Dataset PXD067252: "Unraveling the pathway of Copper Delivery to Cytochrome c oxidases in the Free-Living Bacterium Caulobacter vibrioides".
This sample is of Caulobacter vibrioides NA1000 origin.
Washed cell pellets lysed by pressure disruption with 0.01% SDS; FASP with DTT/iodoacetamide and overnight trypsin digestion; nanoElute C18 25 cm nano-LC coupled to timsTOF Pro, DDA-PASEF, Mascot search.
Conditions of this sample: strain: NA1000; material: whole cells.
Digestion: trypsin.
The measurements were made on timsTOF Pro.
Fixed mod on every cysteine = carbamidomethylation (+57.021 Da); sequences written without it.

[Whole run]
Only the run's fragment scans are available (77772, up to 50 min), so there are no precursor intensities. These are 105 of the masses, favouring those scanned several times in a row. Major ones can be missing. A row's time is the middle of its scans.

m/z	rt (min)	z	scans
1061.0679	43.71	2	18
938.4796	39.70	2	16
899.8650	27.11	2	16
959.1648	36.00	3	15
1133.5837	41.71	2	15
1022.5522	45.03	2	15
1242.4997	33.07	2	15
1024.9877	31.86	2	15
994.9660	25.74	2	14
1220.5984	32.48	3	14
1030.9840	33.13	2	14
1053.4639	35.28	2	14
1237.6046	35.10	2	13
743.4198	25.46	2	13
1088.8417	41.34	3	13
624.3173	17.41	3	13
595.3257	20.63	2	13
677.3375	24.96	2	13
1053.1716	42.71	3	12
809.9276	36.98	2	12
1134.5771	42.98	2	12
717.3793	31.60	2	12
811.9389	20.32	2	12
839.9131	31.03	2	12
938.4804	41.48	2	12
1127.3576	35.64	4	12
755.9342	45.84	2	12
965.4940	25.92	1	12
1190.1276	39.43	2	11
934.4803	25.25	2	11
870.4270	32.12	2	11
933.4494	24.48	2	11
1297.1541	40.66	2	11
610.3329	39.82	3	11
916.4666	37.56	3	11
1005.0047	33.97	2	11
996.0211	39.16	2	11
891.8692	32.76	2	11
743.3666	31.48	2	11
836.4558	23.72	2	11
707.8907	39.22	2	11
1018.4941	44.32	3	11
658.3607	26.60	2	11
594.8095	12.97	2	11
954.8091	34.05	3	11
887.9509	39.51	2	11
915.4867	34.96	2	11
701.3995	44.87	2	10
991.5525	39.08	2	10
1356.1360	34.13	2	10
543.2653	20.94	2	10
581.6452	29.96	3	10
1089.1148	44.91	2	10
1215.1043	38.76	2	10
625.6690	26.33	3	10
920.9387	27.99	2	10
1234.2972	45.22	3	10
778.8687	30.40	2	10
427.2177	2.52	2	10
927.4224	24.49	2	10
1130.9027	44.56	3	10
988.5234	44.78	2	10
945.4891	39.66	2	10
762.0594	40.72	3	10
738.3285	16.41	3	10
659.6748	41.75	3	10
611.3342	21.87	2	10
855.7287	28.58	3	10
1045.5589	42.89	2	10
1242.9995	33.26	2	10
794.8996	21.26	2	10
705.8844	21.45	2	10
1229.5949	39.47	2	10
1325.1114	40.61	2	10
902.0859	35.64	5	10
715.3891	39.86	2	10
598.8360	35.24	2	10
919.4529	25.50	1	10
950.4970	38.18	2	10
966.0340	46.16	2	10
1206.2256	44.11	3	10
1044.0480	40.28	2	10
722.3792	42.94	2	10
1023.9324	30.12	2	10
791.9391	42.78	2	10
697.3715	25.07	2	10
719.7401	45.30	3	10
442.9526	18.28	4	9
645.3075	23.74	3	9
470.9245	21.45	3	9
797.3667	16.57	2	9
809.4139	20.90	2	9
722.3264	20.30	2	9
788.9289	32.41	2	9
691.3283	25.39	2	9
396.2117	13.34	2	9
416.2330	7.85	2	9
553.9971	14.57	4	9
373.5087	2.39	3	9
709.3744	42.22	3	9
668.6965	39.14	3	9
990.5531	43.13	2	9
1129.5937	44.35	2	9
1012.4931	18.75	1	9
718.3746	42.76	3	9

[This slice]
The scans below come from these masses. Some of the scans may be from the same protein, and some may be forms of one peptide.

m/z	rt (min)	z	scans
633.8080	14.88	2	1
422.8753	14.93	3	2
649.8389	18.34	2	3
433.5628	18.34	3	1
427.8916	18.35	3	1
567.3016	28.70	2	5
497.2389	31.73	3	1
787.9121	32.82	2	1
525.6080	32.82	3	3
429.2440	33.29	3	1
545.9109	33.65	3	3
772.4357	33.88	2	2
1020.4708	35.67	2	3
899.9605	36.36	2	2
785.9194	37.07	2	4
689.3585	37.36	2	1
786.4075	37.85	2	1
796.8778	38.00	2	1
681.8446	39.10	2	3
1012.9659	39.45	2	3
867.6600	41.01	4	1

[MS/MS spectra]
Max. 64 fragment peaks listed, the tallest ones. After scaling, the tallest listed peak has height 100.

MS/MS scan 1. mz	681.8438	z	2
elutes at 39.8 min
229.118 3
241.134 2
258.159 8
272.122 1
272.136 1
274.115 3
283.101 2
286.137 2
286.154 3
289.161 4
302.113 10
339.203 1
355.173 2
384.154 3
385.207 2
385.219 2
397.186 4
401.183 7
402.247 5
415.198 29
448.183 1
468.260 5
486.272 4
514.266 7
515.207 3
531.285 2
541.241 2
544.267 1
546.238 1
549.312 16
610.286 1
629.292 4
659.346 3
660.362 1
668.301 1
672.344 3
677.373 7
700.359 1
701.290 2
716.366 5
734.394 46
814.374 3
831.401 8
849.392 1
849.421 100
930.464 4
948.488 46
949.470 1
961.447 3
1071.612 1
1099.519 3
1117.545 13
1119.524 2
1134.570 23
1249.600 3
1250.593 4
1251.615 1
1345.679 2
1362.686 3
Best match: IDWVDGQFLNR, probability 0.99
Ions assigned:
b2: 229.118
int. WV-CO: 258.159
int. VDG: 272.122
y2-NH3: 272.136
int. WV: 286.154
y2: 289.161
int. DW: 302.113
y3-NH3: 385.219
b3-H2O: 397.186
int. DWV: 401.183
y3: 402.247
b3: 415.198
int. DGQF: 448.183
a4: 486.272
b4: 514.266
y4: 549.312
b5: 629.292
b6-H2O: 668.301
y5: 677.373
y6: 734.394
b7: 814.374
y7-H2O: 831.401
y7: 849.421
y8: 948.488
b8: 961.447
y9-NH3: 1117.545
y9: 1134.570
y10: 1249.600
parent: 1362.686

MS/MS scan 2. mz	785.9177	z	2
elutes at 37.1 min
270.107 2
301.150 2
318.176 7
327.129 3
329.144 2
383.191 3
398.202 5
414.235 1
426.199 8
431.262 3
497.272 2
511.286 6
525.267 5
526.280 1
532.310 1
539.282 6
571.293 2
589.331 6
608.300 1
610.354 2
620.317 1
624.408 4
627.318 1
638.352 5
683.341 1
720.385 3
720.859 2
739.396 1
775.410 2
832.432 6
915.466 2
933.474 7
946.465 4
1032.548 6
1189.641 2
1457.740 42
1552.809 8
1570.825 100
Best match: IPGDGVVTGWGTINGK, probability 0.99
Ions assigned:
int. PGD: 270.107
y3-NH3: 301.150
y3: 318.176
int. PGDG: 327.129
int. GDGV: 329.144
b4: 383.191
y4-NH3: 414.235
int. PGDGV: 426.199
y4: 431.262
a6: 511.286
int. PGDGVV: 525.267
y5: 532.310
b6: 539.282
y6: 589.331
a7: 610.354
b7: 638.352
y15-NH3++: 720.859
b8: 739.396
y7: 775.410
y8: 832.432
y9-H2O: 915.466
y9: 933.474
y10: 1032.548
y15: 1457.740
parent: 1570.825

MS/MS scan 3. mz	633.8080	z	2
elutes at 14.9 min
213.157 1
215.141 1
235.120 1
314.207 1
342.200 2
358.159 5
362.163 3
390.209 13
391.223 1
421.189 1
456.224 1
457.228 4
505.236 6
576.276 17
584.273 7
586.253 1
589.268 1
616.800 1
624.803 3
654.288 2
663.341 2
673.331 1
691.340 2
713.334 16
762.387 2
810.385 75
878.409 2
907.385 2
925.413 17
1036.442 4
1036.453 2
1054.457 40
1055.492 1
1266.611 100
Best match: VIEDPHADGSAR, probability 0.99
Ions assigned:
b2: 213.157
int. PH: 235.120
a3: 314.207
b3: 342.200
int. IED: 358.159
y4: 390.209
b4: 457.228
y5: 505.236
y6: 576.276
y11++: 584.273
parent-H2O++: 624.803
b6-H2O: 673.331
b6: 691.340
y7: 713.334
y8: 810.385
y9: 925.413
y10-H2O: 1036.442
y10: 1054.457
parent: 1266.611

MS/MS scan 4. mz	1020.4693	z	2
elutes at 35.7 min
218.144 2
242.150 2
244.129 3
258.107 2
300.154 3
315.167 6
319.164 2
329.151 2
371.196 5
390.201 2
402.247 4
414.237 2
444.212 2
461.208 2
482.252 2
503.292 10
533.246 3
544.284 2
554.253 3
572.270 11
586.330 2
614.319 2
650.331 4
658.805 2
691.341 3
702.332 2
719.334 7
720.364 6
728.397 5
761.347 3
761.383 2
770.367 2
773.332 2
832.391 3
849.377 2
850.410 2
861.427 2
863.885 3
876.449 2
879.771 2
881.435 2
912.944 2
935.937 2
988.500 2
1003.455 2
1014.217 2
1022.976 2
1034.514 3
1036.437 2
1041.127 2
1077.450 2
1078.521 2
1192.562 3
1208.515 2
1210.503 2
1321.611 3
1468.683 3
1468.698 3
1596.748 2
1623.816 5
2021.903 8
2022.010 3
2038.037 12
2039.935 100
Best match: SGVAEGAFENDLEAM(ox)TQVR, probability 0.99
Ions assigned:
b3: 244.129
int. AEG: 258.107
int. VAE: 300.154
b4: 315.167
y3: 402.247
b5: 444.212
int. LEAM(ox): 461.208
y4: 503.292
b7-H2O: 554.253
b7: 572.270
y5-CH4SO: 586.330
y5: 650.331
a8: 691.341
b8: 719.334
y13-H2O++: 761.347
y13++: 770.367
y7-H2O: 832.391
y7: 850.410
b11: 1077.450
y9: 1078.521
y10: 1192.562
y11: 1321.611
y12: 1468.683
y14: 1596.748
parent: 2039.935

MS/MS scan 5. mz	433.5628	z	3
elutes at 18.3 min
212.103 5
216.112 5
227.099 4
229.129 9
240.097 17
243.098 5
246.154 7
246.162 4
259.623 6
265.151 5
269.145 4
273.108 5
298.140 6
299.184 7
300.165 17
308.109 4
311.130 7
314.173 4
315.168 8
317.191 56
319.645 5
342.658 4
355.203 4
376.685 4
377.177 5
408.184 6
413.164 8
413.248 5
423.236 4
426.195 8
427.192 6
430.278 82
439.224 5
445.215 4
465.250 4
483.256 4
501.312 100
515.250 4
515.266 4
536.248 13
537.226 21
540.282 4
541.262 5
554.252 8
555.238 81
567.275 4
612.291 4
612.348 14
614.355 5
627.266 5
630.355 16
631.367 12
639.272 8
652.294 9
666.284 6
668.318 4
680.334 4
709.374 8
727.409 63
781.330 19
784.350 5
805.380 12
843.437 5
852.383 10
Best match: QEAKDPEALAAR, probability 0.99
Ions assigned:
y2-NH3: 229.129
b2-H2O: 240.097
y2: 246.154
int. PEA: 298.140
y3-H2O: 299.184
y3-NH3: 300.165
b3-H2O: 311.130
int. AKD: 315.168
y3: 317.191
y7-H2O++: 355.203
int. DPEA: 413.164
y4-NH3: 413.248
b8-H2O++: 426.195
y4: 430.278
b4-H2O: 439.224
y5: 501.312
b5-H2O: 554.252
b5-NH3: 555.238
y6-H2O: 612.348
y6: 630.355
b6-NH3: 652.294
y7: 727.409
b7-NH3: 781.330
b8-NH3: 852.383

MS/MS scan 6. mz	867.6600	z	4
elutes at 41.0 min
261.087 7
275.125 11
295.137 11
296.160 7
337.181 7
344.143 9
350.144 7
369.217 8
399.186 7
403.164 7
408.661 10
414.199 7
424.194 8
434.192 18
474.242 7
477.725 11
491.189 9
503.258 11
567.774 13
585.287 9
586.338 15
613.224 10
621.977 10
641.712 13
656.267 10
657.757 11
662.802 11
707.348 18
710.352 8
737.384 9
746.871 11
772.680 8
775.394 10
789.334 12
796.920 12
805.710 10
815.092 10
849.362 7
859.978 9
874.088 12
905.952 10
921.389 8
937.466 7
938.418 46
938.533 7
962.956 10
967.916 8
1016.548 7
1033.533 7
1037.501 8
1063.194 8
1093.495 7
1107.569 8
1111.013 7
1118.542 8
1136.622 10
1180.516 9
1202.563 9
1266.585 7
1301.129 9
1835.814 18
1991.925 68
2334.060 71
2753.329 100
Best match: MVDACAAHGIKPFYGPFGAIDDPVACEQQFR, probability 0.60
Ions assigned:
y6++: 434.192
y9++: 567.774
y5: 707.348
y6-H2O: 849.362
y7-NH3: 921.389
y7: 938.418
y8: 1037.501
b25++: 1301.129
b22: 2334.060

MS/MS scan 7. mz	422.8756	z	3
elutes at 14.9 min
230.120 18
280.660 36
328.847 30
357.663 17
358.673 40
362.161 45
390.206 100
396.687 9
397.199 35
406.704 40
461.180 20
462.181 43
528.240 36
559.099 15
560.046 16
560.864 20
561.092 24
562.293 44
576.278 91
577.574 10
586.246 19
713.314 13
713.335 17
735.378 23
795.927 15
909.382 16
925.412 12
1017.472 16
Same neutral mass as scan 3, at another charge and at about the same time. Shared peaks include scan 3's y4, y6, y7 and y9.
Best match: VIEDPHADGSAR, probability 0.90
Ions assigned:
y4: 390.206
y8-H2O++: 396.687
y6: 576.278
y7: 713.335
y9: 925.412

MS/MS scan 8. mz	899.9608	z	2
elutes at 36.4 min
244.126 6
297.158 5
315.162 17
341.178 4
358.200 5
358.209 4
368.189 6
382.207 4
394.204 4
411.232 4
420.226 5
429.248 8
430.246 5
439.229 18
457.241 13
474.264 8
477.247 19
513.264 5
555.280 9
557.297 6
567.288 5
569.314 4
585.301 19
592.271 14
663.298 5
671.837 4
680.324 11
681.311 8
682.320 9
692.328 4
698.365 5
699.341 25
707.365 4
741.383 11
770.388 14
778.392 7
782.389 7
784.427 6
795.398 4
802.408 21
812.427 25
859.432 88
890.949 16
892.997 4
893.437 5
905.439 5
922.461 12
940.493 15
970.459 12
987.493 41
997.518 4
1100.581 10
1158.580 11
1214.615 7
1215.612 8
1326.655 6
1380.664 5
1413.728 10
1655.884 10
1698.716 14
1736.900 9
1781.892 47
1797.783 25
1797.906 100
Best match: GSVAAAQNLQGPLDGSWK, probability 0.99
Ions assigned:
b3: 244.126
b4-H2O: 297.158
b4: 315.162
b5-H2O: 368.189
y3: 420.226
a6: 429.248
b6-H2O: 439.229
b6: 457.241
y4: 477.247
b7-H2O: 567.288
b7: 585.301
y5: 592.271
y12++: 671.837
b8-NH3: 682.320
y13-H2O++: 698.365
b8: 699.341
y13++: 707.365
y15++: 778.392
a9: 784.427
b9-NH3: 795.398
y7: 802.408
b9: 812.427
y8: 859.432
parent-H2O++: 890.949
b10-H2O: 922.461
b10: 940.493
y9-NH3: 970.459
y9: 987.493
b11: 997.518
y10: 1100.581
y11: 1214.615
y11 iso1: 1215.612
y13: 1413.728

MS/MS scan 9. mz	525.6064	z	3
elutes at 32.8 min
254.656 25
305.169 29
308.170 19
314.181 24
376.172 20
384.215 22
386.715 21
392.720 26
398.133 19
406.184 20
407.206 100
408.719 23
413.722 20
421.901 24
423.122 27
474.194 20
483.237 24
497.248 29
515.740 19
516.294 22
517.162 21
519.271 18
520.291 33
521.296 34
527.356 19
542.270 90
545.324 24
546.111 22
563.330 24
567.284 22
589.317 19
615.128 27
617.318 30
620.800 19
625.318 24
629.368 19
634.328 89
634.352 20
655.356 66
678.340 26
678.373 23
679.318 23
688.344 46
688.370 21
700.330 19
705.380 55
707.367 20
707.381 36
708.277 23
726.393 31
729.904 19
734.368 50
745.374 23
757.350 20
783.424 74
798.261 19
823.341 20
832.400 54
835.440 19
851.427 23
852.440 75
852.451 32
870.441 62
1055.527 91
Best match: YGLHAIAGSANIMTR, probability 0.99
Ions assigned:
int. GLH: 308.170
y3: 407.206
b11-H2O++: 519.271
y4: 520.291
b5: 542.270
y5-NH3: 617.318
y5: 634.328
b6: 655.356
y6-NH3: 688.344
y6: 705.380
b7: 726.393
b8: 783.424
y8-NH3: 832.400
b9-H2O: 852.440
b9: 870.441
b11: 1055.527

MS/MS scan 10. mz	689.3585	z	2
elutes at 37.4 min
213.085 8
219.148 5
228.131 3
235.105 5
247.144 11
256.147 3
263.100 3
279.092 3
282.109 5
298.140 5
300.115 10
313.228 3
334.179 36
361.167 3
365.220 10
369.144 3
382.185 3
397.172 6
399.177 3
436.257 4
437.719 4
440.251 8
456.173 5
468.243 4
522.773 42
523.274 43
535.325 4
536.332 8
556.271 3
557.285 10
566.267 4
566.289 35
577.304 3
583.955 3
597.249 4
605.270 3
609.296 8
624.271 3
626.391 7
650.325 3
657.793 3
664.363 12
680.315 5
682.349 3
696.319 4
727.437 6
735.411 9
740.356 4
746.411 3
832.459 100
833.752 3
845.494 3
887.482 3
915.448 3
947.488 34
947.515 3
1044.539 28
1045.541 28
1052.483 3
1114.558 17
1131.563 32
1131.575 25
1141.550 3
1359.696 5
Best match: VFSPDPAEVAFAK, probability 0.99
Ions assigned:
a2: 219.148
b2: 247.144
int. PAE: 298.140
b3: 334.179
y3: 365.220
int. SPDP: 397.172
y4: 436.257
int. PAEVA: 468.243
y10++: 522.773
y10++ iso1: 523.274
y5: 535.325
y11-H2O++: 557.285
y11++: 566.289
y6: 664.363
y7: 735.411
y8: 832.459
y9: 947.488
y10: 1044.539
y10 iso1: 1045.541
y11-NH3: 1114.558
y11: 1131.563

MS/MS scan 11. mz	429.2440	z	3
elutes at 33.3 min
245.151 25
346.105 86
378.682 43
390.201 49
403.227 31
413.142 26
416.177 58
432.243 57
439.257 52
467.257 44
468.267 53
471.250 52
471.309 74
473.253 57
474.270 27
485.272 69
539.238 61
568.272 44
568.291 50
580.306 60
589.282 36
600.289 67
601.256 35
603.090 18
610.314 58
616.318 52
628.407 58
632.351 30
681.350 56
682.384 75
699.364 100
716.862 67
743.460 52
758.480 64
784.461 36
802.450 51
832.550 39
Best match: AGDKIDVIMVPK, probability 0.90
Ions assigned:
b5-H2O: 467.257
y4: 474.270
b5: 485.272
b6: 600.289
b7-H2O: 681.350
b7: 699.364

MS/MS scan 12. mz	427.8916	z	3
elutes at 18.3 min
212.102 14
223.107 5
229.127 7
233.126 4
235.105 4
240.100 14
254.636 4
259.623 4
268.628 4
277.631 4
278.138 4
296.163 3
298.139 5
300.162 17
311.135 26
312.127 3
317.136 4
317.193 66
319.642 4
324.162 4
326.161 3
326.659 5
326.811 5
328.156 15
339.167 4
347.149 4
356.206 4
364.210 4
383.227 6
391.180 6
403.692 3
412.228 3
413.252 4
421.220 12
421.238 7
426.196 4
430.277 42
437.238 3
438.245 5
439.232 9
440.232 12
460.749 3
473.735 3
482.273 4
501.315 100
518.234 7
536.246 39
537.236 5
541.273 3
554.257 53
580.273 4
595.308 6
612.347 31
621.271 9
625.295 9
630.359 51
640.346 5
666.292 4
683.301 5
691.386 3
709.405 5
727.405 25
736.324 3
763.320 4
Relative to scan 5, this peptide measures about 17.01 Da lighter. Recurring here: that scan's y3, y4, y5, y6 and y7.
Best match: (pyro)-QEAKDPEALAAR, probability 0.90
Ions assigned:
y2-NH3: 229.127
int. PEA: 298.139
y3-NH3: 300.162
y3: 317.193
y7++: 364.210
y4-NH3: 413.252
y4: 430.277
y5: 501.315
b5-H2O: 537.236
y6-H2O: 612.347
y6: 630.359
y7-H2O: 709.405
y7: 727.405
b7-H2O: 763.320

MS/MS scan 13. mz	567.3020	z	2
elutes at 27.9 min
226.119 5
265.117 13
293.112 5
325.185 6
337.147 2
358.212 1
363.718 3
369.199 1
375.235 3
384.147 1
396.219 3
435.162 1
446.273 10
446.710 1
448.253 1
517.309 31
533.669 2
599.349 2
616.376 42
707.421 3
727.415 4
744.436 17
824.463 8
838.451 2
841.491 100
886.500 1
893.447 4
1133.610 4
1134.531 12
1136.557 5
Best match: YEPQVAALSR, probability 0.99
Ions assigned:
int. PQ: 226.119
a2: 265.117
b2: 293.112
int. PQV: 325.185
y3-NH3: 358.212
y7-H2O++: 363.718
y3: 375.235
y4: 446.273
y5: 517.309
y6-NH3: 599.349
y6: 616.376
y7-NH3: 727.415
y7: 744.436
y8-NH3: 824.463
y8: 841.491

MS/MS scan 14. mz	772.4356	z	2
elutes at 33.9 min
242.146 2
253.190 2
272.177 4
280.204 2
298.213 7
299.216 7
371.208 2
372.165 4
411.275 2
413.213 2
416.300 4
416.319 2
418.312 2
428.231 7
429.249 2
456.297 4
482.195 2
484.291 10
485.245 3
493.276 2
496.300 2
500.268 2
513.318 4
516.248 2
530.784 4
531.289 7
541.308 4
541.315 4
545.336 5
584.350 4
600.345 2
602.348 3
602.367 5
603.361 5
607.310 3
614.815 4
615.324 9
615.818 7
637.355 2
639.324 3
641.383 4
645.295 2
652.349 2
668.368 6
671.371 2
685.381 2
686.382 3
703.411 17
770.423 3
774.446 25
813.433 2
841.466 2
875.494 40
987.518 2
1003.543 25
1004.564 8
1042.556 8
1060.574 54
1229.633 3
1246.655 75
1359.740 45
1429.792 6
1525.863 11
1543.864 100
Best match: LAIWGQTATGELKR, probability 0.99
Ions assigned:
b3-H2O: 280.204
b3: 298.213
int. AIW: 371.208
int. WGQ: 372.165
y3: 416.300
int. AIWG: 428.231
y8-H2O++: 429.249
a4: 456.297
b4: 484.291
y9-H2O++: 493.276
a5: 513.318
y10++: 530.784
b5: 541.315
y4: 545.336
y5-H2O: 584.350
y5: 602.367
y11-NH3++: 615.324
b6-NH3: 652.349
y12-H2O++: 671.371
b13++: 685.381
y6-NH3: 686.382
y6: 703.411
b7: 770.423
y7: 774.446
b8: 841.466
y8: 875.494
y9: 1003.543
y10-H2O: 1042.556
y10: 1060.574
y11-NH3: 1229.633
y11: 1246.655
y12: 1359.740
parent: 1543.864

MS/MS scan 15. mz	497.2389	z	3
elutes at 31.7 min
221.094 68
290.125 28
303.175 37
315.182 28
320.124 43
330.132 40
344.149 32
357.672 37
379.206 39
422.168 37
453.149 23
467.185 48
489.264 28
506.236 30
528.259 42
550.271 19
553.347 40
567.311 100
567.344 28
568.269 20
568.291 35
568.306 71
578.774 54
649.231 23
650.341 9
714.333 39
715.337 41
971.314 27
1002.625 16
Best match: GYIDDVIM(ox)PHGTR, probability 0.90
Ions assigned:
b2: 221.094
y3-H2O: 315.182
int. DDV: 330.132
int. IDD: 344.149
y6++: 357.672
y5-NH3: 550.271
y5: 567.311
y10++: 578.774
y6-CH4SO: 650.341
y6: 714.333

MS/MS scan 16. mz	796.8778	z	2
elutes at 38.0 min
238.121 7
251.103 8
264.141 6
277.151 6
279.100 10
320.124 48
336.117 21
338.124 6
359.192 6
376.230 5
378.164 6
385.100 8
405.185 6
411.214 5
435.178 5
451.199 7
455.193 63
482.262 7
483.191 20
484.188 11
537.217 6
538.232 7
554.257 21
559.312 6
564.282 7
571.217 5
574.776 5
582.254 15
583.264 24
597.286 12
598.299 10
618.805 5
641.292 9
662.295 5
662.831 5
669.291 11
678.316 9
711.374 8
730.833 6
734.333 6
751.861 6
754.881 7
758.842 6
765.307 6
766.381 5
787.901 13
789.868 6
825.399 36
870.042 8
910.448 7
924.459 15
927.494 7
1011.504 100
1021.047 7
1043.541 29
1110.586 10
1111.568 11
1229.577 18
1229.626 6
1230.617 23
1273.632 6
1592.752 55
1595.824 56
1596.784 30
Best match: FGDYVSVDLDATYK, probability 0.99
Ions assigned:
b3: 320.124
int. GDY: 336.117
int. DYV: 378.164
a4: 455.193
y4: 482.262
b4: 483.191
a5: 554.257
b5: 582.254
y5: 597.286
a6: 641.292
b6: 669.291
y7: 825.399
y8: 924.459
y9: 1011.504
y10: 1110.586
y11: 1273.632
parent: 1592.752

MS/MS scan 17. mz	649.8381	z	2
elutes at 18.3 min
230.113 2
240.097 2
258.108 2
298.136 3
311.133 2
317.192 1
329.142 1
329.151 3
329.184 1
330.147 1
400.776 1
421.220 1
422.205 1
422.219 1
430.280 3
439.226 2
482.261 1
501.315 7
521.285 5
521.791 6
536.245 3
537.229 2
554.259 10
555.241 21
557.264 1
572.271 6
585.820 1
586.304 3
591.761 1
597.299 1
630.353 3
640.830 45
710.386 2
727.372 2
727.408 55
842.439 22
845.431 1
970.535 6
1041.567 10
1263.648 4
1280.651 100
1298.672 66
Same neutral mass as scan 5, at another charge and at about the same time. The peaks in common include scan 5's y3, y4, y5, y6 and y7.
Best match: QEAKDPEALAAR, probability 0.99
Ions assigned:
a2: 230.113
b2-H2O: 240.097
b2: 258.108
b3-H2O: 311.133
y3: 317.192
b3: 329.142
int. EAK: 329.184
y4: 430.280
b4-H2O: 439.226
int. PEALA: 482.261
y5: 501.315
y10++: 521.285
y10++ iso1: 521.791
b5-H2O: 554.259
b5-NH3: 555.241
b5: 572.271
y11++: 585.820
y6: 630.353
parent-H2O++: 640.830
y7-NH3: 710.386
y7: 727.408
y8: 842.439
y9: 970.535
y10: 1041.567
parent: 1298.672

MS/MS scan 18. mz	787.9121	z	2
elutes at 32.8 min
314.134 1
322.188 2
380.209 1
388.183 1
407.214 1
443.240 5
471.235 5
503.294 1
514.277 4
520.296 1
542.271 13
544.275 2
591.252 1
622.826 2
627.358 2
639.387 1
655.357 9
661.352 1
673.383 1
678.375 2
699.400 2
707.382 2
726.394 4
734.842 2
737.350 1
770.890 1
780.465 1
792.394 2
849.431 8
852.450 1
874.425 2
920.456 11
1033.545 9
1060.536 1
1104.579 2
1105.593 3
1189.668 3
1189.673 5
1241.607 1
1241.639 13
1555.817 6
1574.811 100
Same neutral mass as scan 9, in a different charge state and at about the same time. Shared peaks include scan 9's b5, b6, b7, y3 and y4.
Best match: YGLHAIAGSANIMTR, probability 0.99
Ions assigned:
int. LHA: 322.188
y3: 407.214
a4: 443.240
b4: 471.235
a5: 514.277
y4: 520.296
b5: 542.271
y11-NH3++: 544.275
a6: 627.358
b6: 655.357
b7: 726.394
y7: 792.394
y8: 849.431
b9-H2O: 852.450
y9: 920.456
y10: 1033.545
y11: 1104.579
y12: 1241.639
parent: 1574.811

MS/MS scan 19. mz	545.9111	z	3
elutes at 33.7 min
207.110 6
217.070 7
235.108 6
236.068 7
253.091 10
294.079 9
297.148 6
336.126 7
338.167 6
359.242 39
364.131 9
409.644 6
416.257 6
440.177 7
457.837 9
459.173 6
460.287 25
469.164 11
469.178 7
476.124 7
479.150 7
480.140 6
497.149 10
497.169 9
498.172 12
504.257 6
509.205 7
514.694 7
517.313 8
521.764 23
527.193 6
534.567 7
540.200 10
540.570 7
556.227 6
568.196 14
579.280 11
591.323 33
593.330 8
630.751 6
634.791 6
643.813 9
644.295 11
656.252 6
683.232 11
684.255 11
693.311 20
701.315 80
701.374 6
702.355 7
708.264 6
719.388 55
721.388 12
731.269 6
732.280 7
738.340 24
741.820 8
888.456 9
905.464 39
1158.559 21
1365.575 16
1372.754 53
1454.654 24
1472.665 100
Best match: YADEDHWGAMTALR, probability 0.99
Ions assigned:
a2: 207.110
b2: 235.108
int. DH: 253.091
y3: 359.242
b7++: 459.173
y4: 460.287
y9++: 521.764
y10++: 579.280
y5: 591.323
y11-H2O++: 634.791
y11++: 643.813
y12++: 701.315
y7-H2O: 701.374
y7-NH3: 702.355
y7: 719.388
b6: 731.269
y8-NH3: 888.456
y8: 905.464
y13-H2O: 1454.654
y13: 1472.665

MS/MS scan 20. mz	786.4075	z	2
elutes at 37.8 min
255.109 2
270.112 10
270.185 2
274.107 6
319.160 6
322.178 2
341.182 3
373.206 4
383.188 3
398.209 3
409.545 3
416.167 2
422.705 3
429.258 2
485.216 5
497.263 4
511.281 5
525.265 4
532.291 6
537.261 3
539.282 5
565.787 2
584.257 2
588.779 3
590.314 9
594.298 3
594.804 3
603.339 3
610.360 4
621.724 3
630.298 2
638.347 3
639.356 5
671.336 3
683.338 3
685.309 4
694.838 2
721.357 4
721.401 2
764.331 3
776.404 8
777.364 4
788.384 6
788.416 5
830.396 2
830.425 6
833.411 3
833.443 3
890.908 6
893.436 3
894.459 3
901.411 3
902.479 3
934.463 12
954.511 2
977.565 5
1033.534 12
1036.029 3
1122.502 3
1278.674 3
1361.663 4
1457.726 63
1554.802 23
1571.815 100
Compared with scan 2, the neutral mass is about 0.98 Da heavier. The peaks in common include that scan's b4, b6 and b7. Shifted by that mass: scan 2's y3 to 319.160, y6 to 590.314, y7 to 776.404, y8 to 833.411, y9 to 934.463.
Best match: IPGDGVVTGWGTIN(deam)GK, probability 0.50
Ions assigned:
y3: 319.160
b4: 383.188
b6: 539.282
y6: 590.314
b7: 638.347
y15-NH3++: 721.357
b8-H2O: 721.401
y7: 776.404
y8: 833.411
y9: 934.463
y10: 1033.534
y14: 1361.663

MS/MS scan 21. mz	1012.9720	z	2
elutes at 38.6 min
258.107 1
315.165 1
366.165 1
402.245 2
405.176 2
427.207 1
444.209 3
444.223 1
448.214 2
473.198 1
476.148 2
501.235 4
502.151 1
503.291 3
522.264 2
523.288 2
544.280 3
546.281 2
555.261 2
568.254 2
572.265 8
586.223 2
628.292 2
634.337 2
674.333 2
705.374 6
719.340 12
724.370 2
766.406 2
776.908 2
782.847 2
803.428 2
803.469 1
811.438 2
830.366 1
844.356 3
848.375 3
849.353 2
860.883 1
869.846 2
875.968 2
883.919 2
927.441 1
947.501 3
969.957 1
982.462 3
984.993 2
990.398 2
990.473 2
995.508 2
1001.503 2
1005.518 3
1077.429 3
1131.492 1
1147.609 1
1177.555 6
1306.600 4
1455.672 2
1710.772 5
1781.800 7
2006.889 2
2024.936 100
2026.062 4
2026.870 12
Relative to scan 4, this peptide measures about 14.99 Da lighter. Shared peaks include that scan's b4, b5, b7, b8, y3 and y4. Moved by the same mass: scan 4's y10 to 1177.555, y11 to 1306.600.
Best match: SGVAEGAFEN(deam)DLEAMTQVR, probability 0.95
Ions assigned:
int. AEG: 258.107
b4: 315.165
y3: 402.245
int. EGAF: 405.176
b5: 444.209
b6: 501.235
y4: 503.291
b7: 572.265
y5: 634.337
y6: 705.374
b8: 719.340
y14-NH3++: 782.847
b9-H2O: 830.366
b9: 848.375
y8: 947.501
y10: 1177.555
y11: 1306.600
y15: 1710.772
y16: 1781.800
parent: 2024.936

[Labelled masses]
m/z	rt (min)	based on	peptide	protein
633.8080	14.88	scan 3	VIEDPHADGSAR	Citrate lyase beta subunit (A0A0H3CAR4)
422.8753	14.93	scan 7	VIEDPHADGSAR	Citrate lyase beta subunit (A0A0H3CAR4)
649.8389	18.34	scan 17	QEAKDPEALAAR	Propionyl-CoA carboxylase beta chain (A0A0H3CB02)
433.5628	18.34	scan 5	QEAKDPEALAAR	Propionyl-CoA carboxylase beta chain (A0A0H3CB02)
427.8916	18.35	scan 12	(pyro)-QEAKDPEALAAR	Propionyl-CoA carboxylase beta chain (A0A0H3CB02)
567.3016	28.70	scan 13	YEPQVAALSR	TonB-dependent receptor (A0A0H3C8C8)
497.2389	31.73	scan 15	GYIDDVIM(ox)PHGTR	Propionyl-CoA carboxylase beta chain (A0A0H3CB02)
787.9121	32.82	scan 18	YGLHAIAGSANIMTR	TonB-dependent receptor (A0A0H3C8C8)
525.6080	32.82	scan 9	YGLHAIAGSANIMTR	TonB-dependent receptor (A0A0H3C8C8)
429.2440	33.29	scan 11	AGDKIDVIMVPK	Citrate lyase beta subunit (A0A0H3CAR4)
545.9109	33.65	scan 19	YADEDHWGAMTALR	TonB-dependent receptor (A0A0H3C8C8)
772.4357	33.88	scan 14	LAIWGQTATGELKR	TonB-dependent receptor (A0A0H3C8C8)
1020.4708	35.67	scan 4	SGVAEGAFENDLEAM(ox)TQVR	Propionyl-CoA carboxylase beta chain (A0A0H3CB02)
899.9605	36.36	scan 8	GSVAAAQNLQGPLDGSWK	Uncharacterized protein (A0A0H3CFW6)
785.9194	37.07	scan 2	IPGDGVVTGWGTINGK	Propionyl-CoA carboxylase beta chain (A0A0H3CB02)
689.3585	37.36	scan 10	VFSPDPAEVAFAK	Citrate lyase beta subunit (A0A0H3CAR4)
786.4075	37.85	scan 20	IPGDGVVTGWGTIN(deam)GK (uncertain)	Propionyl-CoA carboxylase beta chain (A0A0H3CB02), if the peptide is right
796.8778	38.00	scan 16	FGDYVSVDLDATYK	TonB-dependent receptor (A0A0H3C8C8)
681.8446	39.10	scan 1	IDWVDGQFLNR	TonB-dependent receptor (A0A0H3C8C8)
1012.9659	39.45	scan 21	SGVAEGAFEN(deam)DLEAMTQVR	Propionyl-CoA carboxylase beta chain (A0A0H3CB02)
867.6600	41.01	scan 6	MVDACAAHGIKPFYGPFGAIDDPVACEQQFR (uncertain)	Citrate lyase beta subunit (A0A0H3CAR4), if the peptide is right

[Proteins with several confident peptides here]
- Scans 1, 9, 13, 14, 16, 18 and 19: 6 peptides of TonB-dependent receptor (CCNA_01859, A0A0H3C8C8). These scans cover residues 155-169, 325-348, 410-420, 501-514 and 617-630 of its 677 residues.
- Scans 2, 4, 5, 12, 15, 17 and 21: 4 peptides of Propionyl-CoA carboxylase beta chain (CCNA_02054, A0A0H3CB02). These scans cover residues 69-84, 221-239, 442-453 and 471-483 of its 510 residues. Scan 20 may belong here too.
- Scans 3, 7, 10 and 11: 3 peptides of Citrate lyase beta subunit (CCNA_03094, A0A0H3CAR4). These scans cover residues 116-127, 209-220 and 289-301 of its 352 residues. Scan 6 may belong here too.